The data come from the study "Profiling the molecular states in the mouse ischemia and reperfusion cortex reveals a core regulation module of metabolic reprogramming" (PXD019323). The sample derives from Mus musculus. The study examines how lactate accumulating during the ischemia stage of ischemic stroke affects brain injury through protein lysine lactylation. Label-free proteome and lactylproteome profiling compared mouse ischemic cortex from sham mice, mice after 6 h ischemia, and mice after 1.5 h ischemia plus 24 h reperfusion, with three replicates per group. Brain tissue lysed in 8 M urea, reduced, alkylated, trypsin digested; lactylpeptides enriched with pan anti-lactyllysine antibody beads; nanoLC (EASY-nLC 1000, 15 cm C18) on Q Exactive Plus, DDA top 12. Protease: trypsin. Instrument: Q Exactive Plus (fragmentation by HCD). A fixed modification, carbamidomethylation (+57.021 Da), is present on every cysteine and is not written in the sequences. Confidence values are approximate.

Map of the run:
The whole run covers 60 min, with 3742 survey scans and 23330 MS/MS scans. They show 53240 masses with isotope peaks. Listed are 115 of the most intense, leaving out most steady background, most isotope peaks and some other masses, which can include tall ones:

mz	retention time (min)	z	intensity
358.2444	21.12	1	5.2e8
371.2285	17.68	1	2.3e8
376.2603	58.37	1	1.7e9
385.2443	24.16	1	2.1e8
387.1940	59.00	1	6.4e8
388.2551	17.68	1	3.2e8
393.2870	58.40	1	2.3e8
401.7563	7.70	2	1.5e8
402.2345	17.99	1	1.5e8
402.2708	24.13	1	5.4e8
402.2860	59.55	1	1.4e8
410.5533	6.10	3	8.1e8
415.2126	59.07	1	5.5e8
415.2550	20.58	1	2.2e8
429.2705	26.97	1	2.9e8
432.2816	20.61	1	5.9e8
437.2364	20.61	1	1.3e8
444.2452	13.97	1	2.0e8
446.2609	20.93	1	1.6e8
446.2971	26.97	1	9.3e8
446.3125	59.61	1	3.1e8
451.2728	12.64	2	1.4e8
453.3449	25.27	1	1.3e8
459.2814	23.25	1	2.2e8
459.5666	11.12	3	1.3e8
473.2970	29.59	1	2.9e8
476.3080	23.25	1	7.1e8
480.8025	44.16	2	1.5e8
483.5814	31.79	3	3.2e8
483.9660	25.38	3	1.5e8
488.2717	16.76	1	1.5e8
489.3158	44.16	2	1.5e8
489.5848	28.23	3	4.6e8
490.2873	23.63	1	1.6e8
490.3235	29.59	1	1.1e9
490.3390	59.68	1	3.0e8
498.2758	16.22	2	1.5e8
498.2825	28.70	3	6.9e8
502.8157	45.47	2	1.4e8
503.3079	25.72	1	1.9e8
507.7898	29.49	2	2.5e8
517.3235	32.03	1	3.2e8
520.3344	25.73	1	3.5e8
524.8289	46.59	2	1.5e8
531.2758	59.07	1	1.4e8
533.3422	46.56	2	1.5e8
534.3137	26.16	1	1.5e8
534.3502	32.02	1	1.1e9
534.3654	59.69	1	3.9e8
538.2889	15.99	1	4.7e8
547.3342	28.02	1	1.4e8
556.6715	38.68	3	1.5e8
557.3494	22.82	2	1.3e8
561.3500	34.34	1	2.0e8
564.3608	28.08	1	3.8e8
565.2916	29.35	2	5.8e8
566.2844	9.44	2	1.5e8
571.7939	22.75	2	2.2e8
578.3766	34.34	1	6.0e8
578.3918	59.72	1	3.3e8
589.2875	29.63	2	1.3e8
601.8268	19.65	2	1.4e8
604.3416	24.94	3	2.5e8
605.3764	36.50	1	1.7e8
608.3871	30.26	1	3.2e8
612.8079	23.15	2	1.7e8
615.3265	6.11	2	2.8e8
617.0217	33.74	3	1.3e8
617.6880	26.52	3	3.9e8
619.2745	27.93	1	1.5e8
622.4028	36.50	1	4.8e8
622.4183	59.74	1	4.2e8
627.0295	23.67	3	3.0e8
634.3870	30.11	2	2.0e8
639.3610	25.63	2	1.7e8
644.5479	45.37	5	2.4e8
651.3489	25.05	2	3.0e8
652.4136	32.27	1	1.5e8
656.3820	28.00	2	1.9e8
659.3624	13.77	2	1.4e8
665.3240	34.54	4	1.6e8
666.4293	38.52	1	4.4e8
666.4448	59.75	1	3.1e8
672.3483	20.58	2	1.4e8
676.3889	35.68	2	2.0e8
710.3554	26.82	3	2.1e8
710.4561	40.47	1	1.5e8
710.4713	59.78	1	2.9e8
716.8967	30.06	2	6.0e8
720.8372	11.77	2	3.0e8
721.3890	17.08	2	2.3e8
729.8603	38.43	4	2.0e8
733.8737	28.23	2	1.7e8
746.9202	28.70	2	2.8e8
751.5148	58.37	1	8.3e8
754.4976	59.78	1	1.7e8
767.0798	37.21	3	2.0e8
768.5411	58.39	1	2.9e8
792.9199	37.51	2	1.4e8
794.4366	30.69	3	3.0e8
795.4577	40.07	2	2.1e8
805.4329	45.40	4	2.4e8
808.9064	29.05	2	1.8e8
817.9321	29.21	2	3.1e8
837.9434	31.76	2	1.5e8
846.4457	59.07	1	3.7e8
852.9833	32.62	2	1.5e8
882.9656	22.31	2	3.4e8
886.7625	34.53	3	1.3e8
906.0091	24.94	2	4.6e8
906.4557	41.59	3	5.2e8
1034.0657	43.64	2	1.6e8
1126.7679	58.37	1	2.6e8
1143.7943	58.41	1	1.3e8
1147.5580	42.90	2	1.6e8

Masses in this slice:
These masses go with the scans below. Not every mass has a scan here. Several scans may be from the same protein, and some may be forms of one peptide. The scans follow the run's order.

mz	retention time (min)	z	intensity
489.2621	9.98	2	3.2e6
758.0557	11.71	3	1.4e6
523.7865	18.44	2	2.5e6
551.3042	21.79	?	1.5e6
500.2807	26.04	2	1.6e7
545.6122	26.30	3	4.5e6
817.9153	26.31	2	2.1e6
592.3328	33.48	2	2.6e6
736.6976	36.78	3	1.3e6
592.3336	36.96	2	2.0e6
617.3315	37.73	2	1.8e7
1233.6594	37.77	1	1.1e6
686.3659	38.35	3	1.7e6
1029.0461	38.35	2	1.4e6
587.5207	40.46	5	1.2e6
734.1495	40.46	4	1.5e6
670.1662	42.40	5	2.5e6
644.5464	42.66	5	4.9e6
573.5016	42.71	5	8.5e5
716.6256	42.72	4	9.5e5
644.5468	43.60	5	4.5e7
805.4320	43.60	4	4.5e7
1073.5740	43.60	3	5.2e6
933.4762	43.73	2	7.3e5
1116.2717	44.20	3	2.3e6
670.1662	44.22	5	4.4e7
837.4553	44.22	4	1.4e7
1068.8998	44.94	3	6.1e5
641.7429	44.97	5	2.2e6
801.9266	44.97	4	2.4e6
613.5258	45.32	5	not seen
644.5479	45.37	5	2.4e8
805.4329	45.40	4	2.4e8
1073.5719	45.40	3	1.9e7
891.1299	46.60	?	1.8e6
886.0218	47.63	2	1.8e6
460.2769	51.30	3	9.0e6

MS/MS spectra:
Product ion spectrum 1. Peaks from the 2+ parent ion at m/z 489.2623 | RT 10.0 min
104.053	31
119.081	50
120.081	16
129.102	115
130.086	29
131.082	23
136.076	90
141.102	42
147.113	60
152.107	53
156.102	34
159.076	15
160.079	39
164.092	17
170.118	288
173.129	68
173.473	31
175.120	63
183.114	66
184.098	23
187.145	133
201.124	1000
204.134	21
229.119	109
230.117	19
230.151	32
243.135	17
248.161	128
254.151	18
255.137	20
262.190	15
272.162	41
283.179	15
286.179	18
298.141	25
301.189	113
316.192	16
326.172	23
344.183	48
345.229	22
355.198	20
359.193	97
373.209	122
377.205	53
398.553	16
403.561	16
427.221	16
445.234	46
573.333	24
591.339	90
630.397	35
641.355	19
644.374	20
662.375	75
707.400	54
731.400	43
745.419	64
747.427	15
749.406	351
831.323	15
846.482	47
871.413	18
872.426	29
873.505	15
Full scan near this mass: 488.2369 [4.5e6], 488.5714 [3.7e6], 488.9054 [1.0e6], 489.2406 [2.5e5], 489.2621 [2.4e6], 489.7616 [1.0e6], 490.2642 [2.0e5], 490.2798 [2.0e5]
Fragment assignments: y1+ +K 147.113; y2+ +T 248.161; y3+ +E 377.205; y4+ +K[hydroxyisobutyryl] 591.339; y5+ +A 662.375; y6+ +S 749.406; b2+ +DL 229.119; y1-H2O+ 129.102; y1-NH3+ 130.086; y2-H2O+ 230.151; y3-H2O+ 359.193; y6-H2O+ 731.400; b3-H2O+ 298.141; a2+ 201.124; internal SA-CO 131.082; internal SA 159.076; internal LSA-H2O 254.151; internal LSA 272.162; internal AK[hydroxyisobutyryl] 286.179; internal K[hydroxyisobutyryl]E-H2O 326.172; internal K[hydroxyisobutyryl]E 344.183; internal SAK[hydroxyisobutyryl]-H2O 355.198; internal SAK[hydroxyisobutyryl] 373.209; internal K[hydroxyisobutyryl]ET-H2O 427.221; internal K[hydroxyisobutyryl]ET 445.234
Peptide candidates: {"DLSAK[hydroxyisobutyryl]ETK": "strong"}
Protein: Parvalbumin alpha (Pvalb, P32848)

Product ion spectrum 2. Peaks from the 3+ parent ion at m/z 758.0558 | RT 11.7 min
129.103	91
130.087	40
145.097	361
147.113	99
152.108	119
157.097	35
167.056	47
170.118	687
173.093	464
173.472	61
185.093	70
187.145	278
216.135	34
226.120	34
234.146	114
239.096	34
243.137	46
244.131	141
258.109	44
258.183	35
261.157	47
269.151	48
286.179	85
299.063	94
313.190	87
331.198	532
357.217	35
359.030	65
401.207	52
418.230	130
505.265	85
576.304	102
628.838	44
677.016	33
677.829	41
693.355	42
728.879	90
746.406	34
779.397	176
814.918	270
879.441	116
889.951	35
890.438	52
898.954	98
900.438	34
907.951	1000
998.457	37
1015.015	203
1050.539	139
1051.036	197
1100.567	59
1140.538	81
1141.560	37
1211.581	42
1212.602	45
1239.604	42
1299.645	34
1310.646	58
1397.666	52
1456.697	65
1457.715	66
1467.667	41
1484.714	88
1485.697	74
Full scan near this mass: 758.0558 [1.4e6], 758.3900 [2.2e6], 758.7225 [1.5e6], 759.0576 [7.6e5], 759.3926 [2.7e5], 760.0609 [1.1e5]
Fragment assignments: y1+ +K 147.113; y2+ +S 234.146; y3+ +P 331.198; y4+ +S 418.230; y5+ +S 505.265; y6+ +A 576.304; y8+ +AV 746.406; y12+ 1100.567; y13++ +R 628.838; y14++ +E 693.355; y15++ +A 728.879; y16++ +T 779.397; y17++ +A 814.918; y18++ +E 879.441; y19++ +G 907.951; y20++ +K[hydroxyisobutyryl] 1015.015; y20+++ 677.016; y21++ +A 1050.539; b2+ +TA 173.093; b3+ +A 244.131; y1-H2O+ 129.103; y1-NH3+ 130.087; y3-H2O+ 313.190; y3-H2O++ 157.097; y4-NH3+ 401.207; y19-H2O++ 898.954; b3-H2O+ 226.120; a2+ 145.097; a3+ 216.135; internal SP 185.093; internal GEA 258.109; internal AK[hydroxyisobutyryl]-CO 258.183; internal AK[hydroxyisobutyryl] 286.179; internal AAK[hydroxyisobutyryl] 357.217; y21++ 13C 1051.036
Peptide candidates: {"TAAK[hydroxyisobutyryl]GEATAERPGEAAVASSPSK": "strong"}
Protein: Myristoylated alanine-rich C-kinase substrate (Marcks, P26645)

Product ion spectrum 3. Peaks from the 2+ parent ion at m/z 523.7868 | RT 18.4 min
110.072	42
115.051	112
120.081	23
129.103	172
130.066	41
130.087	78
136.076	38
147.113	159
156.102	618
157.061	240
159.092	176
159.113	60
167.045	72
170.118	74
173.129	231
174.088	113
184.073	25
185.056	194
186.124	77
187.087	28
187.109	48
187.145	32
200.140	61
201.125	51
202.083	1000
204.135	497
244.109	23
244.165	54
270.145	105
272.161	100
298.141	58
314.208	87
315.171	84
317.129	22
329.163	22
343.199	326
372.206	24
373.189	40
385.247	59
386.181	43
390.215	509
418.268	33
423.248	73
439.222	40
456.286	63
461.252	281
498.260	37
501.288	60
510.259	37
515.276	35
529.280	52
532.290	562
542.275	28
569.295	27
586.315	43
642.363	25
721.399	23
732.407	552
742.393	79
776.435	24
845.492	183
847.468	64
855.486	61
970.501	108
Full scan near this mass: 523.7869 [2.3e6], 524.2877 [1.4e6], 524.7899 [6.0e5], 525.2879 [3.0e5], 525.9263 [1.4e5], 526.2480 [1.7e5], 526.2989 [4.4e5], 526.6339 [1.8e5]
Fragment assignments: y1+ +K 147.113; y2+ +G 204.135; y3+ +W 390.215; y4+ +A 461.252; y5+ +A 532.290; y6+ +K[Lactyl] 732.407; y7+ +I 845.492; y7++ 423.248; b2+ +SN 202.083; b3+ +I 315.171; y1-H2O+ 129.103; y1-NH3+ 130.087; y2-H2O+ 186.124; y2-NH3+ 187.109; y3-H2O+ 372.206; y3-NH3+ 373.189; b2-H2O+ 184.073; b2-NH3+ 185.056; b3-NH3+ 298.141; b4-NH3+ 498.260; b5-NH3+ 569.295; a2+ 174.088; internal WG 244.109; internal K[Lactyl]A-CO 244.165; internal K[Lactyl]A 272.161; internal IK[Lactyl] 314.208; internal AAW 329.163; internal K[Lactyl]AA 343.199; internal IK[Lactyl]A 385.247; internal AAWG 386.181; internal IK[Lactyl]AA 456.286; internal K[Lactyl]AAW 529.280; W immonium 159.092
Peptide candidates: {"SNIK[Lactyl]AAWGK": "strong"}
Protein: Hemoglobin subunit alpha (Hba, P01942) (or a close relative)

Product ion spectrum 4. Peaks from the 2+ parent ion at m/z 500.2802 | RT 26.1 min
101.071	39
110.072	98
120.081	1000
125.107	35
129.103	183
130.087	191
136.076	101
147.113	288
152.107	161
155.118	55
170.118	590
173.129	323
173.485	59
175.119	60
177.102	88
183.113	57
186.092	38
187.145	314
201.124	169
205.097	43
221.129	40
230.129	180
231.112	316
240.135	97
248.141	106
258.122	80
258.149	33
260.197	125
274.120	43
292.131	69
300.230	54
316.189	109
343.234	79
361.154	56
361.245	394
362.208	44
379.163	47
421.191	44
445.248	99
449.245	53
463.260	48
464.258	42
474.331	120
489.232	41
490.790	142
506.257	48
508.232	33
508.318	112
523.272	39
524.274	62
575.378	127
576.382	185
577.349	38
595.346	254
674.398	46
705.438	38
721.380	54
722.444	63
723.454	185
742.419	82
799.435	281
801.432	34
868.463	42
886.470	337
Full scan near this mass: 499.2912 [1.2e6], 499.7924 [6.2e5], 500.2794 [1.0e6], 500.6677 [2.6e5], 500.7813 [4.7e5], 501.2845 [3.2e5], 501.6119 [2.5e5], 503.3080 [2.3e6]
Fragment assignments: y1+ +K 147.113; y2+ +K[hydroxyisobutyryl] 361.245; y3+ +F 508.318; y4+ +S 595.346; y5+ +F 742.419; y6+ +G 799.435; y7+ +S 886.470; b2+ +LS 201.124; b3+ +G 258.149; y1-H2O+ 129.103; y1-NH3+ 130.087; y2-H2O+ 343.234; y7-H2O+ 868.463; b2-H2O+ 183.113; b3-H2O+ 240.135; a2+ 173.129; internal GF-CO 177.102; internal GF 205.097; internal SGF-H2O 274.120; internal SGF 292.131; internal FK[hydroxyisobutyryl] 362.208; internal SGFS 379.163; F immonium 120.081
Peptide candidates: {"LSGFSFK[hydroxyisobutyryl]K": "strong"}
Protein: Myristoylated alanine-rich C-kinase substrate (Marcks, P26645)

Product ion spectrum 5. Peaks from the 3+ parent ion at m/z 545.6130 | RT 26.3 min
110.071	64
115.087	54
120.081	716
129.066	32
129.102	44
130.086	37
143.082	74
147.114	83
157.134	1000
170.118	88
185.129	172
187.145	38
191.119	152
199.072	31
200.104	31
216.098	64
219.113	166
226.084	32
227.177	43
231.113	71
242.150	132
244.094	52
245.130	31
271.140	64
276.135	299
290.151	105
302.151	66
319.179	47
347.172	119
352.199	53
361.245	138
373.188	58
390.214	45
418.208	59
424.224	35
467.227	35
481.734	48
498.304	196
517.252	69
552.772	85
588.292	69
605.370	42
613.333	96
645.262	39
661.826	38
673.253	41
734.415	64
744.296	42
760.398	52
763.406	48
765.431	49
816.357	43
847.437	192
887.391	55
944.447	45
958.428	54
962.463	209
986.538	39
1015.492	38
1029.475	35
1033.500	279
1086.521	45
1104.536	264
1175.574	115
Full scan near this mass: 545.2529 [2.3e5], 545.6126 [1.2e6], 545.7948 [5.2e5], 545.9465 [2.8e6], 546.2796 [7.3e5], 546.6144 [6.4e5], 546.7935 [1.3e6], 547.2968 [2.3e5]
Fragment assignments: y1+ +K 147.114; y2+ +K[hydroxyisobutyryl] 361.245; y3+ +H 498.304; y4+ +D 613.333; y5+ +F 760.398; y6+ +S 847.437; y6++ 424.224; y7+ +D 962.463; y7++ 481.734; y8+ +A 1033.500; y8++ 517.252; y9+ +A 1104.536; y9++ 552.772; y10+ +A 1175.574; y10++ 588.292; y11++ +F 661.826; b2+ +AI 185.129; b3+ +G 242.150; y1-H2O+ 129.102; y1-NH3+ 130.086; y7-H2O+ 944.447; y8-H2O+ 1015.492; y9-H2O+ 1086.521; a2+ 157.134; internal AA-CO 115.087; internal GA 129.066; internal AA 143.082; internal AF-CO 191.119; internal AF 219.113; internal GAF 276.135; internal AFA 290.151; internal GAFA 347.172; internal HK[hydroxyisobutyryl] 352.199; internal DHK[hydroxyisobutyryl] 467.227; H immonium 110.071; F immonium 120.081
Peptide candidates: {"AIGAFAAADSFDHK[hydroxyisobutyryl]K": "strong"}
Protein: Parvalbumin alpha (Pvalb, P32848)

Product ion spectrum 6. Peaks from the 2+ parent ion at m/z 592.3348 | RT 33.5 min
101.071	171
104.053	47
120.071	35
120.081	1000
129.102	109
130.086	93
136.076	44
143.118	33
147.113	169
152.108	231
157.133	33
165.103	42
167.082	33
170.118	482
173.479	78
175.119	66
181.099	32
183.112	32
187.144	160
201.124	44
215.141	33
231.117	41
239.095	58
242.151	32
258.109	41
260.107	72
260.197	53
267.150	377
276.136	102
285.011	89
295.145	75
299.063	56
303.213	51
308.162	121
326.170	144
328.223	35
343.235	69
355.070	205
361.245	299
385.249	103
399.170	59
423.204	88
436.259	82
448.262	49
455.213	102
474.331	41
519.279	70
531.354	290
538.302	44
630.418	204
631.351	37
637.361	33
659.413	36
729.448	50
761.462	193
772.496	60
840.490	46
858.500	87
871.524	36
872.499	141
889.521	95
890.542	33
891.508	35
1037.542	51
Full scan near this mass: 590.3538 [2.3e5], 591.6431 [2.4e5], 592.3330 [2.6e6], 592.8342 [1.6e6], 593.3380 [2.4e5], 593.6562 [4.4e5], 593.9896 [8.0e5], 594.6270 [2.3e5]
Fragment assignments: y1+ +K 147.113; y2+ +K[hydroxyisobutyryl] 361.245; y3+ +L 474.331; y4+ +G 531.354; y5+ +V 630.418; y6+ +M 761.462; y7+ +Q 889.521; b2+ +FF 295.145; b3+ +Q 423.204; b8++ 519.279; y1-H2O+ 129.102; y1-NH3+ 130.086; y2-H2O+ 343.235; y7-NH3+ 872.499; a2+ 267.150; internal MV 231.117; internal QM 260.107; internal FQ 276.136; internal LK[hydroxyisobutyryl] 328.223; internal GLK[hydroxyisobutyryl] 385.249; Q immonium 101.071; M immonium 104.053; F immonium 120.081
Peptide candidates: {"FFQMVGLK[hydroxyisobutyryl]K": "strong"}
Protein: Parvalbumin alpha (Pvalb, P32848)

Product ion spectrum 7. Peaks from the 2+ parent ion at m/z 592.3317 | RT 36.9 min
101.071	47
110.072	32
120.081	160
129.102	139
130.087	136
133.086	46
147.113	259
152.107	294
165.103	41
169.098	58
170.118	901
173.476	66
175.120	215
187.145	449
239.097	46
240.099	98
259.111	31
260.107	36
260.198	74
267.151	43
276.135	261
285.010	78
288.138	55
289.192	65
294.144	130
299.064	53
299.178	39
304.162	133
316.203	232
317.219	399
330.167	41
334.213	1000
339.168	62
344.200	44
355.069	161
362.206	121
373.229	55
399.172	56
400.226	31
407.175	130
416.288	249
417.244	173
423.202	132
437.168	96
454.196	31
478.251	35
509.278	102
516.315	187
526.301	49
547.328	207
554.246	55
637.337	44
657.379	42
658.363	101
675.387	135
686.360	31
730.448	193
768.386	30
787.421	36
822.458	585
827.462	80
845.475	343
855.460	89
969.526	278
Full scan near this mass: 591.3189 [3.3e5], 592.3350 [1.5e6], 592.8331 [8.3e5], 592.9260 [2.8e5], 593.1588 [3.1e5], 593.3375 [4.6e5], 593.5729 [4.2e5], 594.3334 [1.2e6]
Fragment assignments: y1+ +K 147.113; y2+ +L 260.198; y3+ +G 317.219; y4+ +V 416.288; y5+ +M 547.328; y6+ +Q 675.387; y7+ +F 822.458; y8+ +F 969.526; b2+ +K[hydroxyisobutyryl]F 362.206; b3+ +F 509.278; b4+ +Q 637.337; b5+ +M 768.386; y1-H2O+ 129.102; y1-NH3+ 130.087; y6-NH3+ 658.363; b2-H2O+ 344.200; a1+ 187.145; a2+ 334.213; internal QM 260.107; internal FQ 276.135; internal MVG 288.138; internal FQM 407.175; internal FFQ 423.202; internal FFQM 554.246; Q immonium 101.071; F immonium 120.081
Peptide candidates: {"K[hydroxyisobutyryl]FFQMVGLK": "strong"}
Protein: Parvalbumin alpha (Pvalb, P32848)

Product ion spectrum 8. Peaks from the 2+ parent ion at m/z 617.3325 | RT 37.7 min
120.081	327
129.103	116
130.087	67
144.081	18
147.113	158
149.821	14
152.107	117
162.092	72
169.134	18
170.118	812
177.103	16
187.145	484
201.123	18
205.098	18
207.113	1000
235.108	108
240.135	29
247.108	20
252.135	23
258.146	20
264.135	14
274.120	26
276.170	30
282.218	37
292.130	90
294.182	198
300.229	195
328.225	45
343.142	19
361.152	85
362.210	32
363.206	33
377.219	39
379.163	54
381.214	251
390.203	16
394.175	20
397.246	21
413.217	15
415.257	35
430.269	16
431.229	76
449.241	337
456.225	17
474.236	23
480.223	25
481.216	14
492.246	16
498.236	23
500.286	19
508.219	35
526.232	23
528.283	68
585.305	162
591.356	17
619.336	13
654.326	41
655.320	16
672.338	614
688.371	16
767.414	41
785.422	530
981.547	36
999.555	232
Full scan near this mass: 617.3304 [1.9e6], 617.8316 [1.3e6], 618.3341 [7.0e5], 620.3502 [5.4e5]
Fragment assignments: y1+ +K 147.113; y2+ +F 294.182; y3+ +S 381.214; y4+ +F 528.283; y5+ +G 585.305; y6+ +S 672.338; y7+ +L 785.422; y8+ +K[hydroxyisobutyryl] 999.555; y8++ 500.286; b2+ +SF 235.108; b3+ +K[hydroxyisobutyryl] 449.241; y1-H2O+ 129.103; y1-NH3+ 130.087; y2-H2O+ 276.170; y3-H2O+ 363.206; y6-H2O+ 654.326; y7-H2O+ 767.414; y8-H2O+ 981.547; b3-H2O+ 431.229; b6-H2O+ 688.371; a2+ 207.113; internal GF-CO 177.103; internal LS 201.123; internal GF 205.098; internal LSG-H2O 240.135; internal LSG 258.146; internal SGF-H2O 274.120; internal SGF 292.130; internal K[hydroxyisobutyryl]L-CO 300.229; internal K[hydroxyisobutyryl]L 328.225; internal FK[hydroxyisobutyryl] 362.210; internal SGFS 379.163; internal K[hydroxyisobutyryl]LS-H2O 397.246; internal K[hydroxyisobutyryl]LS 415.257; F immonium 120.081
Peptide candidates: {"SFK[hydroxyisobutyryl]LSGFSFK": "strong"}
Protein: Myristoylated alanine-rich C-kinase substrate (Marcks, P26645)

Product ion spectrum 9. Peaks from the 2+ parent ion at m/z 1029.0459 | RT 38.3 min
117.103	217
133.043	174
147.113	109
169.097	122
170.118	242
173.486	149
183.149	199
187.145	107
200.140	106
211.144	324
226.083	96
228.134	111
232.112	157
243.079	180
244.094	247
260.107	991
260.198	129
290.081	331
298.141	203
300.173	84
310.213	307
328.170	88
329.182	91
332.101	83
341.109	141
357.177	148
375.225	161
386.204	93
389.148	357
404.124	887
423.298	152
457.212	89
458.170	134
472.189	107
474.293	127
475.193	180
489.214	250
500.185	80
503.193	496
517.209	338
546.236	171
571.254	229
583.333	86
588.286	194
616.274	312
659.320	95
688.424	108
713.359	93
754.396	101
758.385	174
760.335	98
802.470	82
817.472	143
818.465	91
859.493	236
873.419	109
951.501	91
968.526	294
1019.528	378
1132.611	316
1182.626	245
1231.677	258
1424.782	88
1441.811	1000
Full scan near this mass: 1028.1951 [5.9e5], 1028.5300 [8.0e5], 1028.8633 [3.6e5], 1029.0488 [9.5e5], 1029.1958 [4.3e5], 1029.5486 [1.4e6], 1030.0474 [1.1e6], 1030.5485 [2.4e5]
Fragment assignments: y1+ +K 147.113; y2+ +I 260.198; y3+ +D 375.225; y4+ +V 474.293; y5+ +K[hydroxyisobutyryl] 688.424; y6+ +N 802.470; y7+ +G 859.493; y8+ +C 1019.528; y9+ +L 1132.611; y10+ +V 1231.677; y12+ +PI 1441.811; b2+ +VC 260.107; b3+ +E 389.148; b4+ +N 503.193; b5+ +I 616.274; y12-NH3+ 1424.782; a2+ 232.112; a5+ 588.286; internal PIV 310.213; internal CGN 332.101; internal ENI 357.177; internal GNK[hydroxyisobutyryl] 386.204; internal CEN 404.124; internal IPIV 423.298; internal CENI 517.209; internal CGNK[hydroxyisobutyryl] 546.236; C(cam) immonium 133.043
Peptide candidates: {"VCENIPIVLCGNK[hydroxyisobutyryl]VDIK": "strong"}
Protein: GTP-binding nuclear protein Ran (Ran, P62827)

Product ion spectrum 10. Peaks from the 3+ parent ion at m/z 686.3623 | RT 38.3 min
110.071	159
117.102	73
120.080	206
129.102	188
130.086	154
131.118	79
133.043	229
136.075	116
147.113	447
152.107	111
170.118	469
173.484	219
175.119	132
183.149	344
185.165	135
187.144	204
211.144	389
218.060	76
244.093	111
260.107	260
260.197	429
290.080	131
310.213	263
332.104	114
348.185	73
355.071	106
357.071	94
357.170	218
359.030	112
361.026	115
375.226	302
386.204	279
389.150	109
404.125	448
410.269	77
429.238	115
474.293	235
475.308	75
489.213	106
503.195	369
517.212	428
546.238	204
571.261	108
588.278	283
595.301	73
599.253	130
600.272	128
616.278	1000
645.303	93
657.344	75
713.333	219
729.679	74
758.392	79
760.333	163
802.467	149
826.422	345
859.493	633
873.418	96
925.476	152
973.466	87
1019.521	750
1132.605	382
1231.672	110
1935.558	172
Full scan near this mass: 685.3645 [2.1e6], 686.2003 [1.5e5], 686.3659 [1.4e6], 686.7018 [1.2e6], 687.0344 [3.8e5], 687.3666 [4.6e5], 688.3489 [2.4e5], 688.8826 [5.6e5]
Same neutral mass as scan 9, at another charge and at about the same time. Recurring here: scan 9's y2+, y3+, y4+, y6+, y7+, y8+, y9+ and y10+.
Fragment assignments: y1+ +K 147.113; y2+ +I 260.197; y3+ +D 375.226; y4+ +V 474.293; y6+ +NK[hydroxyisobutyryl] 802.467; y7+ +G 859.493; y8+ +C 1019.521; y9+ +L 1132.605; y10+ +V 1231.672; b2+ +VC 260.107; b3+ +E 389.150; b4+ +N 503.195; b5+ +I 616.278; b6+ +P 713.333; b7+ +I 826.422; b8+ +V 925.476; y1-H2O+ 129.102; y1-NH3+ 130.086; b5-NH3+ 599.253; a5+ 588.278; internal IP-CO 183.149; internal IP 211.144; internal CG 218.060; internal EN 244.093; internal CE 290.080; internal PIV 310.213; internal CGN 332.104; internal GNK[hydroxyisobutyryl] 386.204; internal CEN 404.125; internal K[hydroxyisobutyryl]VD 429.238; internal CENI 517.212; internal CGNK[hydroxyisobutyryl] 546.238; C(cam) immonium 133.043
Peptide candidates: {"VCENIPIVLCGNK[hydroxyisobutyryl]VDIK": "strong"}
Protein: GTP-binding nuclear protein Ran (Ran, P62827)

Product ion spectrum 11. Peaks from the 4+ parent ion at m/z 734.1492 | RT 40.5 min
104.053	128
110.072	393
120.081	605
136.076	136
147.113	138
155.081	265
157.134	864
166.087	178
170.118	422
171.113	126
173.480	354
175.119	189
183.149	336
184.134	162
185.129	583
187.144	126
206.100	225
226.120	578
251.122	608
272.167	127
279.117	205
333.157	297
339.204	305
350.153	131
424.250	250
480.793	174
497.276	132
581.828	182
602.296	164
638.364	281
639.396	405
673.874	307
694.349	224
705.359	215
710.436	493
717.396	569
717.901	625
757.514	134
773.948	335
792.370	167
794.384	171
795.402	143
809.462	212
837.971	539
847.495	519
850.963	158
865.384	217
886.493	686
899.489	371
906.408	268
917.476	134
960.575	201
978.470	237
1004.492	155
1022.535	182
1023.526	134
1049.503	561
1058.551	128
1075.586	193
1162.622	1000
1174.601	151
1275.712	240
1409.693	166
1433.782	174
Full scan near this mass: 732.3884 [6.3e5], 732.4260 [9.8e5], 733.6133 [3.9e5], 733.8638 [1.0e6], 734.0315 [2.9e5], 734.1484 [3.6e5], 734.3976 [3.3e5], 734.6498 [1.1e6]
Fragment assignments: y1+ +R 175.119; y4+ +HK[hydroxyisobutyryl]L 639.396; y5+ +A 710.436; y6+ +H 847.495; y6++ 424.250; y7+ +L 960.575; y7++ 480.793; y8+ +D 1075.586; y9+ +S 1162.622; y9++ 581.828; y10+ +L 1275.712; y10++ 638.364; y11++ +A 673.874; y12+ +S 1433.782; y12++ 717.396; y13++ +L 773.948; y14++ +A 809.462; y15++ +G 837.971; y16++ +P 886.493; b2+ +AL 185.129; b11+ 1049.503; b15++ 694.349; y21-NH3++ 1174.601; a2+ 157.134; internal PG 155.081; internal PGA 226.120; internal LPGA 339.204; internal PGALSA 497.276; H immonium 110.072; y12++ 13C 717.901
Peptide candidates: {"ALANAAGHLDDLPGALSALSDLHAHK[hydroxyisobutyryl]LR": "strong"}
Protein: a variant or close relative of Hemoglobin subunit alpha (Hba, P01942)

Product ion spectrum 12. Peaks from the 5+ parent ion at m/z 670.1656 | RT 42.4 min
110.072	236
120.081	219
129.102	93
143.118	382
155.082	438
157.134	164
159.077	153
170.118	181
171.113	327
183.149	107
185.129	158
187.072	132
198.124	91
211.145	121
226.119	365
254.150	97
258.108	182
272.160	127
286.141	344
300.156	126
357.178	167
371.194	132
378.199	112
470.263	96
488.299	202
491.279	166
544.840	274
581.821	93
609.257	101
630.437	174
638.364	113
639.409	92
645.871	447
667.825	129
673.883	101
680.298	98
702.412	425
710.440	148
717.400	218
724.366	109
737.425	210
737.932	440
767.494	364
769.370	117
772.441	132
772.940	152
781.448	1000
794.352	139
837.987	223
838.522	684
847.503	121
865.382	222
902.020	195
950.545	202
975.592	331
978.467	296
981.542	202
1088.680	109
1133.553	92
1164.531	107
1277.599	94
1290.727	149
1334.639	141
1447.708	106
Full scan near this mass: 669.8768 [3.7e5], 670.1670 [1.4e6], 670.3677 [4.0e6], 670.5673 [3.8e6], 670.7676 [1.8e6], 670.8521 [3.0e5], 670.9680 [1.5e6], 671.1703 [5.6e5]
Fragment assignments: none made
Peptide candidates: unidentified

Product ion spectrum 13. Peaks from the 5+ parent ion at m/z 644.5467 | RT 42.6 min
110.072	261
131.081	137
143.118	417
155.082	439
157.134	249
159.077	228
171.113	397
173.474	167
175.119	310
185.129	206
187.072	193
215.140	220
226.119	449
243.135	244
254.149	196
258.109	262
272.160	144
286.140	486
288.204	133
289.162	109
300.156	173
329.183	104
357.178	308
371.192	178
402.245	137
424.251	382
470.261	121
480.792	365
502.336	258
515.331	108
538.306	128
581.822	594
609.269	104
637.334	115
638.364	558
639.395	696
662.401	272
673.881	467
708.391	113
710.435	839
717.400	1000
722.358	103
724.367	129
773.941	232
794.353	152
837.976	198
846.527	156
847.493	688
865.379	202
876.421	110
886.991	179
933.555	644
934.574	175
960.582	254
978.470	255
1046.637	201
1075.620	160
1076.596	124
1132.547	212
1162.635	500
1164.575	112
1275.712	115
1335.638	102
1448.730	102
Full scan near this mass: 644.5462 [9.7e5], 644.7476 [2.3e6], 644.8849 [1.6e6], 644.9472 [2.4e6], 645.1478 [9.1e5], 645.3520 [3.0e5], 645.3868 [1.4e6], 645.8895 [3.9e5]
Relative to scan 11, the neutral mass is about 285.13 Da heavier. Recurring here: that scan's y9+, y9++, y10+, y10++, y11++, y12++, y13++ and y15++. Moved by the same mass: that scan's b2+ to 470.261 (b5+ here).
Fragment assignments: y1+ +R 175.119; y2+ +L 288.204; y3+ +K[hydroxyisobutyryl] 502.336; y4+ +H 639.395; y5+ +A 710.435; y6+ +H 847.493; y6++ 424.251; y7+ +L 960.582; y7++ 480.792; y8++ +D 538.306; y9+ +S 1162.635; y9++ 581.822; y10+ +L 1275.712; y10++ 638.364; y11++ +A 673.881; y12++ +S 717.400; y13++ +L 773.941; y15++ +GA 837.976; b2+ +VA 171.113; b3+ +D 286.140; b4+ +A 357.178; b5+ +L 470.261; b15++ 724.367; y12-H2O++ 708.391; b7-H2O+ 637.334; a2+ 143.118; a4+ 329.183; internal SA-CO 131.081; internal PG 155.082; internal AL-CO 157.134; internal SA 159.077; internal AL 185.129; internal AD 187.072; internal PGA 226.119; internal ALS-H2O 254.149; internal ADA 258.109; internal ALS 272.160; internal DAL 300.156; internal ADAL 371.192; H immonium 110.072
Peptide candidates: {"VADALANAAGHLDDLPGALSALSDLHAHK[hydroxyisobutyryl]LR": "strong"}
Protein: a variant or close relative of Hemoglobin subunit alpha (Hba, P01942)

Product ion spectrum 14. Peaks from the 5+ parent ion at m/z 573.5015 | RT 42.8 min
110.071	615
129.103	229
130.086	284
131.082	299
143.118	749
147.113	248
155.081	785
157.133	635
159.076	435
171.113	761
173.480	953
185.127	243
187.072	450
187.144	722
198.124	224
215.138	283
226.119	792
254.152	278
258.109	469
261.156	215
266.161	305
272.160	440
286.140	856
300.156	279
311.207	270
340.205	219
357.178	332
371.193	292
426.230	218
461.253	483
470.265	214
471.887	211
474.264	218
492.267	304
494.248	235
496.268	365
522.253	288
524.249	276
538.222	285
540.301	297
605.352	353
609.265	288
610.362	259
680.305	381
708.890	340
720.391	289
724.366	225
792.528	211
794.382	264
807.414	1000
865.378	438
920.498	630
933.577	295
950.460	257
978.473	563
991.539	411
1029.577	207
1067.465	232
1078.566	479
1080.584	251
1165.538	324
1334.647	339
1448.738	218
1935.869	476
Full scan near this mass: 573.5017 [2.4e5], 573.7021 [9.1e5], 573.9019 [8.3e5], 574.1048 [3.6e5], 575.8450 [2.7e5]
Compared with scan 13, the neutral mass is about 355.23 Da lighter. The peaks in common include that scan's b2+, b3+, b4+, b5+ and b15++. Shifted by that mass: scan 13's y3+ to 147.113 (y1+ here), y6+ to 492.267 (y4+ here), y7+ to 605.352 (y5+ here), y9+ to 807.414 (y7+ here), y10+ to 920.498 (y8+ here).
Fragment assignments: y1+ +K 147.113; y4+ +HAH 492.267; y5+ +L 605.352; y6+ +D 720.391; y7+ +S 807.414; y8+ +L 920.498; y9+ +A 991.539; y9++ 496.268; y10+ +S 1078.566; y14++ 708.890; b2+ +VA 171.113; b3+ +D 286.140; b4+ +A 357.178; b5+ +L 470.265; b14+ 1334.647; b15++ +L 724.366; y1-H2O+ 129.103; y1-NH3+ 130.086; y2-H2O+ 266.161; a2+ 143.118; internal PGA 226.119; internal ALS-H2O 254.152; internal ADA 258.109; internal ALS 272.160; internal DAL 300.156; internal ADAL 371.193; H immonium 110.071
Peptide candidates: {"VADALANAAGHLDDLPGALSALSDLHAHK": "very strong"}
Protein: a variant or close relative of Hemoglobin subunit alpha (Hba, P01942)

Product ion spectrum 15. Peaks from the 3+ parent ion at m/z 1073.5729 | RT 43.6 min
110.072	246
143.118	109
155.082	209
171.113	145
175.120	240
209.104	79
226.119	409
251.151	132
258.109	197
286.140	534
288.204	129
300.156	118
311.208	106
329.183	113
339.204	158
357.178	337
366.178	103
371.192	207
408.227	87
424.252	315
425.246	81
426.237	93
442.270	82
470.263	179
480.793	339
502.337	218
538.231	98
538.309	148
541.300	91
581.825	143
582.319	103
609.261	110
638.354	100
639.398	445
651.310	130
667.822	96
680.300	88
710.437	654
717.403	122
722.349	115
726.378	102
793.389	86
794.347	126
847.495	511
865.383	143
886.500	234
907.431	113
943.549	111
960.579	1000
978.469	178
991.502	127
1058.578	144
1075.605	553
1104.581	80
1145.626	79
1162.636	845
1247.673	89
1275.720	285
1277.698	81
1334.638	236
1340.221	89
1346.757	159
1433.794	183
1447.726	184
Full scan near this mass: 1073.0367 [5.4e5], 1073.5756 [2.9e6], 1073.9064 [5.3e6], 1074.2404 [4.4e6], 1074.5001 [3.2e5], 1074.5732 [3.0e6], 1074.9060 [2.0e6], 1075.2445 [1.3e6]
Same neutral mass as scan 13, at another charge. The peaks in common include that scan's y6++, y7+, y7++, y8++, y9+, y9++, y10+ and y12++.
Fragment assignments: y1+ +R 175.120; y2+ +L 288.204; y3+ +K[hydroxyisobutyryl] 502.337; y4+ +H 639.398; y5+ +A 710.437; y6+ +H 847.495; y6++ 424.252; y7+ +L 960.579; y7++ 480.793; y8+ +D 1075.605; y8++ 538.309; y9+ +S 1162.636; y9++ 581.825; y10+ +L 1275.720; y11+ +A 1346.757; y12+ +S 1433.794; y12++ 717.403; y16++ 886.500; b2+ +VA 171.113; b3+ +D 286.140; b4+ +A 357.178; b5+ +L 470.263; b6+ +A 541.300; b8+ +NA 726.378; b11+ +AGH 991.502; b12+ +L 1104.581; b14+ +DD 1334.638; b14++ 667.822; b15+ +L 1447.726; y7-NH3+ 943.549; y8-NH3+ 1058.578; a2+ 143.118; a4+ 329.183; a5+ 442.270; internal PG 155.082; internal HA 209.104; internal PGA 226.119; internal HL 251.151; internal ADA 258.109; internal DAL 300.156; internal LPGA 339.204; internal HLD 366.178; internal ADAL 371.192; internal PGALS 426.237; H immonium 110.072
Peptide candidates: {"VADALANAAGHLDDLPGALSALSDLHAHK[hydroxyisobutyryl]LR": "strong"}
Protein: a variant or close relative of Hemoglobin subunit alpha (Hba, P01942)

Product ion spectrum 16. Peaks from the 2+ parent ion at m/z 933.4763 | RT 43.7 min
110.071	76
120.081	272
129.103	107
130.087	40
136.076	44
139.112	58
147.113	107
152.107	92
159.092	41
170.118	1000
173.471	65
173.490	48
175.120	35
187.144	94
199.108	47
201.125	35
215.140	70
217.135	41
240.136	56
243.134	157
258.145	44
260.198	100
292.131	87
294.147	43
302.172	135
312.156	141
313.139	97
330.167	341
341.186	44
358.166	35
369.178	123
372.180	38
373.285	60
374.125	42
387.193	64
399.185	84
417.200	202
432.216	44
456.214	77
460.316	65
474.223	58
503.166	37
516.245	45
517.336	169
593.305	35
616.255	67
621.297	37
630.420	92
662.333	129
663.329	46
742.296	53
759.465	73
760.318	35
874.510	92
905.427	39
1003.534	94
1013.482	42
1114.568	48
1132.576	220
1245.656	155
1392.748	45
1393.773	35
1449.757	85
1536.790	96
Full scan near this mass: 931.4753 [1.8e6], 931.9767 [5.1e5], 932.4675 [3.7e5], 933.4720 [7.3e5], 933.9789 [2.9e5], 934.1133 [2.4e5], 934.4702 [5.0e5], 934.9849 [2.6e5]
Fragment assignments: y1+ +K 147.113; y2+ +L 260.198; y3+ +I 373.285; y4+ +S 460.316; y5+ +G 517.336; y6+ +L 630.420; y7+ +E 759.465; y9+ +ED 1003.534; y10+ +E 1132.576; y11+ +I 1245.656; y12+ +F 1392.748; y13+ +G 1449.757; y14+ +S 1536.790; b2+ +DK[hydroxyisobutyryl] 330.167; b3+ +S 417.200; b4+ +G 474.223; b5+ +F 621.297; y1-H2O+ 129.103; y1-NH3+ 130.087; y10-H2O+ 1114.568; b2-H2O+ 312.156; b2-NH3+ 313.139; b3-H2O+ 399.185; b4-H2O+ 456.214; a2+ 302.172; internal SI 201.125; internal IE-CO 215.140; internal LGS-H2O 240.136; internal IE 243.134; internal LGS 258.145; internal SGF 292.131; internal IEE 372.180; internal EEDE 503.166; F immonium 120.081
Peptide candidates: {"DK[hydroxyisobutyryl]SGFIEEDELGSILK": "strong"}
Protein: Parvalbumin alpha (Pvalb, P32848)

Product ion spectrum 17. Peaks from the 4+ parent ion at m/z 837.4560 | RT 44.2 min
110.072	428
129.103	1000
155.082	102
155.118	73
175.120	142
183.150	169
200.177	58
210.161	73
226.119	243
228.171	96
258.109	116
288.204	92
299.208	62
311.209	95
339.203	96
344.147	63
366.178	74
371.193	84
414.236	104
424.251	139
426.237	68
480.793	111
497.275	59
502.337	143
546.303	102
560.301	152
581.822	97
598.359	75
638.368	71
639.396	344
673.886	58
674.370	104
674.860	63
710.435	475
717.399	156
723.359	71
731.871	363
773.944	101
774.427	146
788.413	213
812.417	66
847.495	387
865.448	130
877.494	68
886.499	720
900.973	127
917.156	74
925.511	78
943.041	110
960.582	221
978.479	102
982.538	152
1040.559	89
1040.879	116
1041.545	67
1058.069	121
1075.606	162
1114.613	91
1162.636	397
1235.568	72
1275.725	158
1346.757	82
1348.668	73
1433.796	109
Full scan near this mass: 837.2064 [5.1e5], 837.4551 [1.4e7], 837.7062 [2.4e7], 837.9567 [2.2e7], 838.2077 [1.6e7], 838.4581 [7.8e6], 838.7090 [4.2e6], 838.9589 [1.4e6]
Relative to scan 13, this peptide measures about 128.10 Da heavier. The peaks in common include that scan's y7++, y9+, y9++, y10+, y10++, y11++, y12++ and y13++. Moved by the same mass, divided by the ion's charge: that scan's b2+ to 299.208 (b3+ here), b3+ to 414.236 (b4+ here), b5+ to 598.359 (b6+ here), b15++ to 788.413 (b16++ here).
Fragment assignments: y1+ +R 175.120; y2+ +L 288.204; y3+ +K[hydroxyisobutyryl] 502.337; y4+ +H 639.396; y5+ +A 710.435; y6+ +H 847.495; y6++ 424.251; y7+ +L 960.582; y7++ 480.793; y8+ +D 1075.606; y9+ +S 1162.636; y9++ 581.822; y10+ +L 1275.725; y10++ 638.368; y11+ +A 1346.757; y11++ 673.886; y12+ +S 1433.796; y12++ 717.399; y13++ +L 773.944; y16++ +PGA 886.499; y17++ +L 943.041; y19++ +DD 1058.069; y20++ +L 1114.613; y26+++ 917.156; y30+++ 1040.559; b2+ +KV 228.171; b3+ +A 299.208; b4+ +D 414.236; b6+ +AL 598.359; b10+ 925.511; b11+ +G 982.538; b12++ +H 560.301; b15++ +LDD 731.871; b16++ +L 788.413; b18++ +PG 865.448; b19++ +A 900.973; y16-H2O++ 877.494; b2-H2O+ 210.161; b15-NH3++ 723.359; a2+ 200.177; internal PG 155.082; internal PGA 226.119; internal ADA 258.109; internal LPGA 339.203; internal LDD 344.147; internal HLD 366.178; internal ADAL 371.193; internal PGALS 426.237; internal PGALSA 497.275; H immonium 110.072
Peptide candidates: {"KVADALANAAGHLDDLPGALSALSDLHAHK[hydroxyisobutyryl]LR": "strong"}
Protein: a variant or close relative of Hemoglobin subunit alpha (Hba, P01942)

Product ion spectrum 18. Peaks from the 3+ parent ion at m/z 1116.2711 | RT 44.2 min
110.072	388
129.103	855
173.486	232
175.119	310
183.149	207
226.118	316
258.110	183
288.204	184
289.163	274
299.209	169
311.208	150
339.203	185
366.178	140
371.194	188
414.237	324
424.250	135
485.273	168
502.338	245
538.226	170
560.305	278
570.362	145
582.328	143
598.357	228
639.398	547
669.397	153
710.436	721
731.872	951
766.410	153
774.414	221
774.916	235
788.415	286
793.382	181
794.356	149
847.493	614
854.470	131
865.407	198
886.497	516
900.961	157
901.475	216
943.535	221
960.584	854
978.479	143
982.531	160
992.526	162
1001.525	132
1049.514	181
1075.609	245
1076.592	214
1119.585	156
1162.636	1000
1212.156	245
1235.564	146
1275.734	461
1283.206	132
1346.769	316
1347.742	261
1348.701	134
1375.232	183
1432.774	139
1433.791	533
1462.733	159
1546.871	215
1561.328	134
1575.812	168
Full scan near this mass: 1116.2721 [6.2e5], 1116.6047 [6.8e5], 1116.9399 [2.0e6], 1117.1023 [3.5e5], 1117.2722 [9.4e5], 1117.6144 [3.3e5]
Same neutral mass as scan 17, at another charge and at about the same time. The peaks in common include that scan's y6++, y7+, y8+, y9+, y10+, y11+, y12+ and y16++.
Fragment assignments: y1+ +R 175.119; y2+ +L 288.204; y3+ +K[hydroxyisobutyryl] 502.338; y4+ +H 639.398; y5+ +A 710.436; y6+ +H 847.493; y6++ 424.250; y7+ +L 960.584; y8+ +D 1075.609; y9+ +S 1162.636; y10+ +L 1275.734; y11+ +A 1346.769; y12+ +S 1433.791; y13+ +L 1546.871; y16++ +PGA 886.497; y26++ 1375.232; b3+ +KVA 299.209; b4+ +D 414.237; b5+ +A 485.273; b6+ +L 598.357; b7+ +A 669.397; b9+ +NA 854.470; b11+ +AG 982.531; b12+ +H 1119.585; b12++ 560.305; b15+ +LDD 1462.733; b15++ 731.872; b16+ +L 1575.812; b16++ 788.415; b19++ +PGA 900.961; y7-NH3+ 943.535; b8-NH3+ 766.410; b21-NH3++ 992.526; a6+ 570.362; internal PGA 226.118; internal ADA 258.110; internal LPGA 339.203; internal HLD 366.178; internal ADAL 371.194; H immonium 110.072
Peptide candidates: {"KVADALANAAGHLDDLPGALSALSDLHAHK[hydroxyisobutyryl]LR": "strong"}
Protein: a variant or close relative of Hemoglobin subunit alpha (Hba, P01942)

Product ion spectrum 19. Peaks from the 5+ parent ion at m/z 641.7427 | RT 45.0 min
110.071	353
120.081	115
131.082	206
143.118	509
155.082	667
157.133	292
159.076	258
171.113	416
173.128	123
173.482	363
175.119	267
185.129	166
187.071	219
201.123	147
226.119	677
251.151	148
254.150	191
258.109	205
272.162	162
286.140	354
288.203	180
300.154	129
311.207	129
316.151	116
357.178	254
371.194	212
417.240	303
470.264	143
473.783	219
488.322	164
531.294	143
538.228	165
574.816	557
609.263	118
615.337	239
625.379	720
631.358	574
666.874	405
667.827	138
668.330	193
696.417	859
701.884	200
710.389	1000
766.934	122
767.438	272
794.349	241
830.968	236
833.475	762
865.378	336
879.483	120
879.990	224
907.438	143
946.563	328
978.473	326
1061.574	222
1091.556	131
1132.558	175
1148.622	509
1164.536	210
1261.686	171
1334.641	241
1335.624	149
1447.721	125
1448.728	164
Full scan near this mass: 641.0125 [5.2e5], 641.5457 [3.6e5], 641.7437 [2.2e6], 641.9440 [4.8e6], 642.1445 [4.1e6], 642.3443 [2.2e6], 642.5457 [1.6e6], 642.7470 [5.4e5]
Against scan 15, this peptide measures about 14.02 Da lighter. Recurring here: that scan's b3+, b4+, b5+, b14+, b14++, b15+, y1+ and y2+. Moved by the same mass, divided by the ion's charge: scan 15's y3+ to 488.322, y4+ to 625.379, y5+ to 696.417, y6+ to 833.475, y6++ to 417.240.
Fragment assignments: y1+ +R 175.119; y2+ +L 288.203; y3+ +K[Lactyl] 488.322; y4+ +H 625.379; y5+ +A 696.417; y6+ +H 833.475; y6++ 417.240; y7+ +L 946.563; y7++ 473.783; y8+ +D 1061.574; y8++ 531.294; y9+ +S 1148.622; y9++ 574.816; y10+ +L 1261.686; y10++ 631.358; y11++ +A 666.874; y12++ +S 710.389; y13++ +L 766.934; y15++ +GA 830.968; y16++ +P 879.483; b2+ +VA 171.113; b3+ +D 286.140; b4+ +A 357.178; b5+ +L 470.264; b14+ 1334.641; b14++ 667.827; b15+ +L 1447.721; y12-NH3++ 701.884; a2+ 143.118; internal SA-CO 131.082; internal PG 155.082; internal AL-CO 157.133; internal SA 159.076; internal LS-CO 173.128; internal AL 185.129; internal AD 187.071; internal LS 201.123; internal PGA 226.119; internal HL 251.151; internal ALS-H2O 254.150; internal ADA 258.109; internal ALS 272.162; internal DAL 300.154; internal LSD 316.151; internal ADAL 371.194; H immonium 110.071; b14++ 13C 668.330; y16++ 13C 879.990; b15+ 13C 1448.728
Peptide candidates: {"VADALANAAGHLDDLPGALSALSDLHAHK[Lactyl]LR": "strong"}
Protein: a variant or close relative of Hemoglobin subunit alpha (Hba, P01942)

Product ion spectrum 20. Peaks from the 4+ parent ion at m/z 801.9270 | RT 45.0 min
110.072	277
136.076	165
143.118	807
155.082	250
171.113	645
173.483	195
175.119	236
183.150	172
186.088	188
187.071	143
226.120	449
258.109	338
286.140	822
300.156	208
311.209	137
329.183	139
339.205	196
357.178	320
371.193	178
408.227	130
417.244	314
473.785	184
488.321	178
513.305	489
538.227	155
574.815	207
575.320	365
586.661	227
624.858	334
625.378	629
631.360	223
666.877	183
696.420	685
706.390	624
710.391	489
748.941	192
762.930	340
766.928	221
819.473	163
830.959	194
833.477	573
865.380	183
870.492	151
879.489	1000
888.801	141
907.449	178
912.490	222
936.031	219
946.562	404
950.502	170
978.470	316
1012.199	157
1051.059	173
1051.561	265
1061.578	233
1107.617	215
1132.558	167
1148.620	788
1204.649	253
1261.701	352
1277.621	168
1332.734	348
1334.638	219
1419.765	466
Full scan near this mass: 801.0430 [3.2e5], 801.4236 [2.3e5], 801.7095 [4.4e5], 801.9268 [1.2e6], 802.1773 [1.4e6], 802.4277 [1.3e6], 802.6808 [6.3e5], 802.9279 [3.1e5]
The same neutral mass as scan 19, at another charge and at about the same time. Shared peaks include scan 19's y9++, y10+, y10++, y11++, y12++, y13++, y15++ and y16++.
Fragment assignments: y1+ +R 175.119; y3+ +K[Lactyl]L 488.321; y4+ +H 625.378; y5+ +A 696.420; y6+ +H 833.477; y6++ 417.244; y7+ +L 946.562; y7++ 473.785; y8+ +D 1061.578; y9+ +S 1148.620; y9++ 574.815; y10+ +L 1261.701; y10++ 631.360; y11+ +A 1332.734; y11++ 666.877; y12+ +S 1419.765; y12++ 710.391; y13++ +L 766.928; y15++ +GA 830.959; y16++ +P 879.489; y16+++ 586.661; y17++ +L 936.031; y19++ +DD 1051.059; y22++ +GHL 1204.649; y25+++ +NAA 888.801; y26+++ +A 912.490; y29+++ +DAL 1012.199; b2+ +VA 171.113; b3+ +D 286.140; b4+ +A 357.178; b14+ 1334.638; y16-H2O++ 870.492; a2+ 143.118; a4+ 329.183; internal PG 155.082; internal AN 186.088; internal AD 187.071; internal PGA 226.120; internal ADA 258.109; internal DAL 300.156; internal LPGA 339.205; internal ADAL 371.193; H immonium 110.072; y19++ 13C 1051.561
Peptide candidates: {"VADALANAAGHLDDLPGALSALSDLHAHK[Lactyl]LR": "strong"}
Protein: a variant or close relative of Hemoglobin subunit alpha (Hba, P01942)

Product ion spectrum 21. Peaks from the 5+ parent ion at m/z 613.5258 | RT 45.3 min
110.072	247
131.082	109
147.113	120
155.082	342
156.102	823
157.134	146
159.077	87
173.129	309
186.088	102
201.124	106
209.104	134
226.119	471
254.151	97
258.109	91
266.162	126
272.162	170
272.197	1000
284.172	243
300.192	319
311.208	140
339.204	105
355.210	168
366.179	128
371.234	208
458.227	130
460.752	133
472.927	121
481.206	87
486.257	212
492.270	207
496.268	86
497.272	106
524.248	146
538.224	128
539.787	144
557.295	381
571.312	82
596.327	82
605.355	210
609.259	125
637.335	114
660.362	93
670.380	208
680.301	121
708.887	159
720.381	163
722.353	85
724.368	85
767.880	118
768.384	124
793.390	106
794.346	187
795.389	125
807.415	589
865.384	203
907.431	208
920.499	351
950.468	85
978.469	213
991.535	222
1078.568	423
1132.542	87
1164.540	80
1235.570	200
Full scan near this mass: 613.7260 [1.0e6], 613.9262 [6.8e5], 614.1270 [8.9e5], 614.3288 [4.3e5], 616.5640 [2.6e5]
Compared with scan 14, the neutral mass is about 200.12 Da heavier. The peaks in common include scan 14's y5+, y6+, y7+, y8+, y9+, y9++, y10+ and y14++. Shifted by that mass: that scan's b2+ to 371.234 (b3+ here), b3+ to 486.257 (b4+ here), b4+ to 557.295 (b5+ here), b5+ to 670.380 (b6+ here).
Fragment assignments: y1+ +K 147.113; y2+ +H 284.172; y3+ +A 355.210; y4+ +H 492.270; y5+ +L 605.355; y6+ +D 720.381; y7+ +S 807.415; y8+ +L 920.499; y8++ 460.752; y9+ +A 991.535; y9++ 496.268; y10+ +S 1078.568; y10++ 539.787; y11++ +L 596.327; y13++ +GA 660.362; y14++ +P 708.887; y14+++ 472.927; b2+ +K[Lactyl]V 300.192; b3+ +A 371.234; b4+ +D 486.257; b5+ +A 557.295; b6+ +L 670.380; b15++ 767.880; y2-H2O+ 266.162; a1+ 173.129; a2+ 272.197; internal SA-CO 131.082; internal PG 155.082; internal SA 159.077; internal AN 186.088; internal LS 201.124; internal HA 209.104; internal PGA 226.119; internal ALS-H2O 254.151; internal ADA 258.109; internal ALS 272.162; internal LPGA 339.204; internal HLD 366.179; internal HLDD 481.206; internal PGALSA 497.272; H immonium 110.072; b15++ 13C 768.384
Peptide candidates: {"K[Lactyl]VADALANAAGHLDDLPGALSALSDLHAHK": "strong"}
Protein: a variant or close relative of Hemoglobin subunit alpha (Hba, P01942)

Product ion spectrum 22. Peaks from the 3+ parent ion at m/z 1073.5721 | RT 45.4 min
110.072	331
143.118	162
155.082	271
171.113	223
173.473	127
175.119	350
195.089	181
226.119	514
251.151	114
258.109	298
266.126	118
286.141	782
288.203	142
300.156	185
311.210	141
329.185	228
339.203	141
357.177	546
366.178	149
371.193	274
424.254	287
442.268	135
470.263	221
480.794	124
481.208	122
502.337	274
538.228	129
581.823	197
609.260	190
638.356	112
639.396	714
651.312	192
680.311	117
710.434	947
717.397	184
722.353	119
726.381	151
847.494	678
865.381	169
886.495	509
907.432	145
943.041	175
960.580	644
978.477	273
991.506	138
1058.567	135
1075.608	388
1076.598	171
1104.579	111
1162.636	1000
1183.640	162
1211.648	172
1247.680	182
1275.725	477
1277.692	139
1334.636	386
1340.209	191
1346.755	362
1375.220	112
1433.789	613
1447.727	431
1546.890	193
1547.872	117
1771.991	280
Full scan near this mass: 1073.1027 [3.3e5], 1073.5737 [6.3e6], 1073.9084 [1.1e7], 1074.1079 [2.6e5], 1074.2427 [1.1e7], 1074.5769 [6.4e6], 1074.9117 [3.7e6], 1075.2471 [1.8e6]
Same precursor as scan 15, but 2 min later. Shared peaks include that scan's y8+, y9+, y9++, y10+, y11+, y12+, y12++ and y16++.
Fragment assignments: y1+ +R 175.119; y2+ +L 288.203; y3+ +K[hydroxyisobutyryl] 502.337; y4+ +H 639.396; y5+ +A 710.434; y6+ +H 847.494; y6++ 424.254; y7+ +L 960.580; y7++ 480.794; y8+ +D 1075.608; y9+ +S 1162.636; y9++ 581.823; y10+ +L 1275.725; y10++ 638.356; y11+ +A 1346.755; y12+ +S 1433.789; y12++ 717.397; y13+ +L 1546.890; y16+ +PGA 1771.991; y16++ 886.495; y17++ +L 943.041; y22++ 1211.648; y26++ 1375.220; b2+ +VA 171.113; b3+ +D 286.141; b4+ +A 357.177; b5+ +L 470.263; b8+ +ANA 726.381; b11+ +AGH 991.506; b12+ +L 1104.579; b14+ +DD 1334.636; b15+ +L 1447.727; y8-NH3+ 1058.567; a2+ 143.118; a4+ 329.185; a5+ 442.268; internal PG 155.082; internal GH 195.089; internal PGA 226.119; internal HL 251.151; internal ADA 258.109; internal AGH 266.126; internal DAL 300.156; internal LPGA 339.203; internal HLD 366.178; internal ADAL 371.193; internal HLDD 481.208; H immonium 110.072
Peptide candidates: {"VADALANAAGHLDDLPGALSALSDLHAHK[hydroxyisobutyryl]LR": "strong"}
Protein: a variant or close relative of Hemoglobin subunit alpha (Hba, P01942)

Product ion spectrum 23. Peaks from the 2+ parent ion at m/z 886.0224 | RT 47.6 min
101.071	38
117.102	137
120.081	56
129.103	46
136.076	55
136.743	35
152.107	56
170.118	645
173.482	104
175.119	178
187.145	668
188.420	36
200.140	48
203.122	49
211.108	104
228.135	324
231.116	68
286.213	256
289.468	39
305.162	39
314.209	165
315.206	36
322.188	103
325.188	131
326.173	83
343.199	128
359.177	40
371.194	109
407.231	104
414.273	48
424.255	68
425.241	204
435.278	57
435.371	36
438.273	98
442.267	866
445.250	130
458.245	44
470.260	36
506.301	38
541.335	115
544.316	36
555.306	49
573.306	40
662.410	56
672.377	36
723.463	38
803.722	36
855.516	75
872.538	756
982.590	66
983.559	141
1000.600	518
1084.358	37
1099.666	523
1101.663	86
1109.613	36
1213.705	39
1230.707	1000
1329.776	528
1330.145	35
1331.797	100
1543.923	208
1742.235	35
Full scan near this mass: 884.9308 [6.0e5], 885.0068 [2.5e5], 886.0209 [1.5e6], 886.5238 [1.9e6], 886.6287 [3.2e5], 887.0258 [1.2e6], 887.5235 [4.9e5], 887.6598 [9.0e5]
Fragment assignments: y1+ +R 175.119; y2+ +F 322.188; y3+ +I 435.278; y7+ 872.538; y8+ +Q 1000.600; y9+ +V 1099.666; y10+ +M 1230.707; y11+ +V 1329.776; y12+ +K[hydroxyisobutyryl] 1543.923; b2+ +VQ 228.135; b3+ +K[hydroxyisobutyryl] 442.267; b4+ +V 541.335; b5+ +M 672.377; y2-NH3+ 305.162; y7-NH3+ 855.516; y8-NH3+ 983.559; b2-NH3+ 211.108; b3-H2O+ 424.255; b3-NH3+ 425.241; a2+ 200.140; a3+ 414.273; internal VM-CO 203.122; internal VM 231.116; internal K[hydroxyisobutyryl]V-CO 286.213; internal K[hydroxyisobutyryl]V 314.209; internal QK[hydroxyisobutyryl]-CO 315.206; internal VQP 325.188; internal QK[hydroxyisobutyryl] 343.199; internal MVQ 359.177; internal VQPI 438.273; internal K[hydroxyisobutyryl]VM 445.250; internal VMVQ 458.245; internal K[hydroxyisobutyryl]VMV 544.316; internal QK[hydroxyisobutyryl]VM 573.306; Q immonium 101.071; F immonium 120.081
Peptide candidates: {"VQK[hydroxyisobutyryl]VMVQPINLIFR": "strong"}
Protein: Small nuclear ribonucleoprotein E (Snrpe, P62305)

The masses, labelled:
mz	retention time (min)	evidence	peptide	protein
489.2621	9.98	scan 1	DLSAK[hydroxyisobutyryl]ETK	Pvalb
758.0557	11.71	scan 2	TAAK[hydroxyisobutyryl]GEATAERPGEAAVASSPSK	Marcks
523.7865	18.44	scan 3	SNIK[Lactyl]AAWGK	Hba (or a close relative)
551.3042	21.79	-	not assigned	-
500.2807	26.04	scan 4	LSGFSFK[hydroxyisobutyryl]K	Marcks
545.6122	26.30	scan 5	AIGAFAAADSFDHK[hydroxyisobutyryl]K	Pvalb
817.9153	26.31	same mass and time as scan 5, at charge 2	AIGAFAAADSFDHK[hydroxyisobutyryl]K	Pvalb
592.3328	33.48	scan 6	FFQMVGLK[hydroxyisobutyryl]K	Pvalb
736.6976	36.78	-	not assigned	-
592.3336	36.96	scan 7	K[hydroxyisobutyryl]FFQMVGLK	Pvalb
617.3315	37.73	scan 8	SFK[hydroxyisobutyryl]LSGFSFK	Marcks
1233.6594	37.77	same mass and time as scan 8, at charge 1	SFK[hydroxyisobutyryl]LSGFSFK	Marcks
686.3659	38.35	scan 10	VCENIPIVLCGNK[hydroxyisobutyryl]VDIK	Ran
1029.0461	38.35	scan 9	VCENIPIVLCGNK[hydroxyisobutyryl]VDIK	Ran
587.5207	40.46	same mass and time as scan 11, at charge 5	ALANAAGHLDDLPGALSALSDLHAHK[hydroxyisobutyryl]LR	a variant or close relative of Hba
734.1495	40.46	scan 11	ALANAAGHLDDLPGALSALSDLHAHK[hydroxyisobutyryl]LR	a variant or close relative of Hba
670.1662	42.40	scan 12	not assigned	-
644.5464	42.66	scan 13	VADALANAAGHLDDLPGALSALSDLHAHK[hydroxyisobutyryl]LR	a variant or close relative of Hba
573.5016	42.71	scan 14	VADALANAAGHLDDLPGALSALSDLHAHK	a variant or close relative of Hba
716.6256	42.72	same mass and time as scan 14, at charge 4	VADALANAAGHLDDLPGALSALSDLHAHK	a variant or close relative of Hba
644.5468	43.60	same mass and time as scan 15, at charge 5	VADALANAAGHLDDLPGALSALSDLHAHK[hydroxyisobutyryl]LR	a variant or close relative of Hba
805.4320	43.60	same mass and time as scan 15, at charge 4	VADALANAAGHLDDLPGALSALSDLHAHK[hydroxyisobutyryl]LR	a variant or close relative of Hba
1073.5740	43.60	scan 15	VADALANAAGHLDDLPGALSALSDLHAHK[hydroxyisobutyryl]LR	a variant or close relative of Hba
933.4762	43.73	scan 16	DK[hydroxyisobutyryl]SGFIEEDELGSILK	Pvalb
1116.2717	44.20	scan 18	KVADALANAAGHLDDLPGALSALSDLHAHK[hydroxyisobutyryl]LR	a variant or close relative of Hba
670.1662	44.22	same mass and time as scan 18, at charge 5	KVADALANAAGHLDDLPGALSALSDLHAHK[hydroxyisobutyryl]LR	a variant or close relative of Hba
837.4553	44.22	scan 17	KVADALANAAGHLDDLPGALSALSDLHAHK[hydroxyisobutyryl]LR	a variant or close relative of Hba
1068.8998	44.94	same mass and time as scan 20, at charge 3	VADALANAAGHLDDLPGALSALSDLHAHK[Lactyl]LR	a variant or close relative of Hba
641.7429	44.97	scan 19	VADALANAAGHLDDLPGALSALSDLHAHK[Lactyl]LR	a variant or close relative of Hba
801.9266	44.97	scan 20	VADALANAAGHLDDLPGALSALSDLHAHK[Lactyl]LR	a variant or close relative of Hba
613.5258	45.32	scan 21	K[Lactyl]VADALANAAGHLDDLPGALSALSDLHAHK	a variant or close relative of Hba
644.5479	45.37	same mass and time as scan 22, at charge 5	VADALANAAGHLDDLPGALSALSDLHAHK[hydroxyisobutyryl]LR	a variant or close relative of Hba
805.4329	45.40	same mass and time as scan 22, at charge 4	VADALANAAGHLDDLPGALSALSDLHAHK[hydroxyisobutyryl]LR	a variant or close relative of Hba
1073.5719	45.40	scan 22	VADALANAAGHLDDLPGALSALSDLHAHK[hydroxyisobutyryl]LR	a variant or close relative of Hba
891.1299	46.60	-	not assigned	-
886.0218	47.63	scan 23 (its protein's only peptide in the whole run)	VQK[hydroxyisobutyryl]VMVQPINLIFR	Snrpe (rests on one peptide)
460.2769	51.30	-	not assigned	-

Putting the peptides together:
- Scans 1, 5, 6, 7 and 16: 5 peptides of Parvalbumin alpha (Pvalb, P32848). These scans cover residues 15-38, 54-69 and 77-84 of its 110 residues.
- Scans 2, 4 and 8: 3 peptides of Myristoylated alanine-rich C-kinase substrate (Marcks, P26645). These scans cover residues 8-30 and 156-166 of its 309 residues.
- Scans 3, 11, 13, 14, 15, 17, 18, 19, 20, 21 and 22: 6 peptides of Hemoglobin subunit alpha (Hba, P01942) or of its close relatives.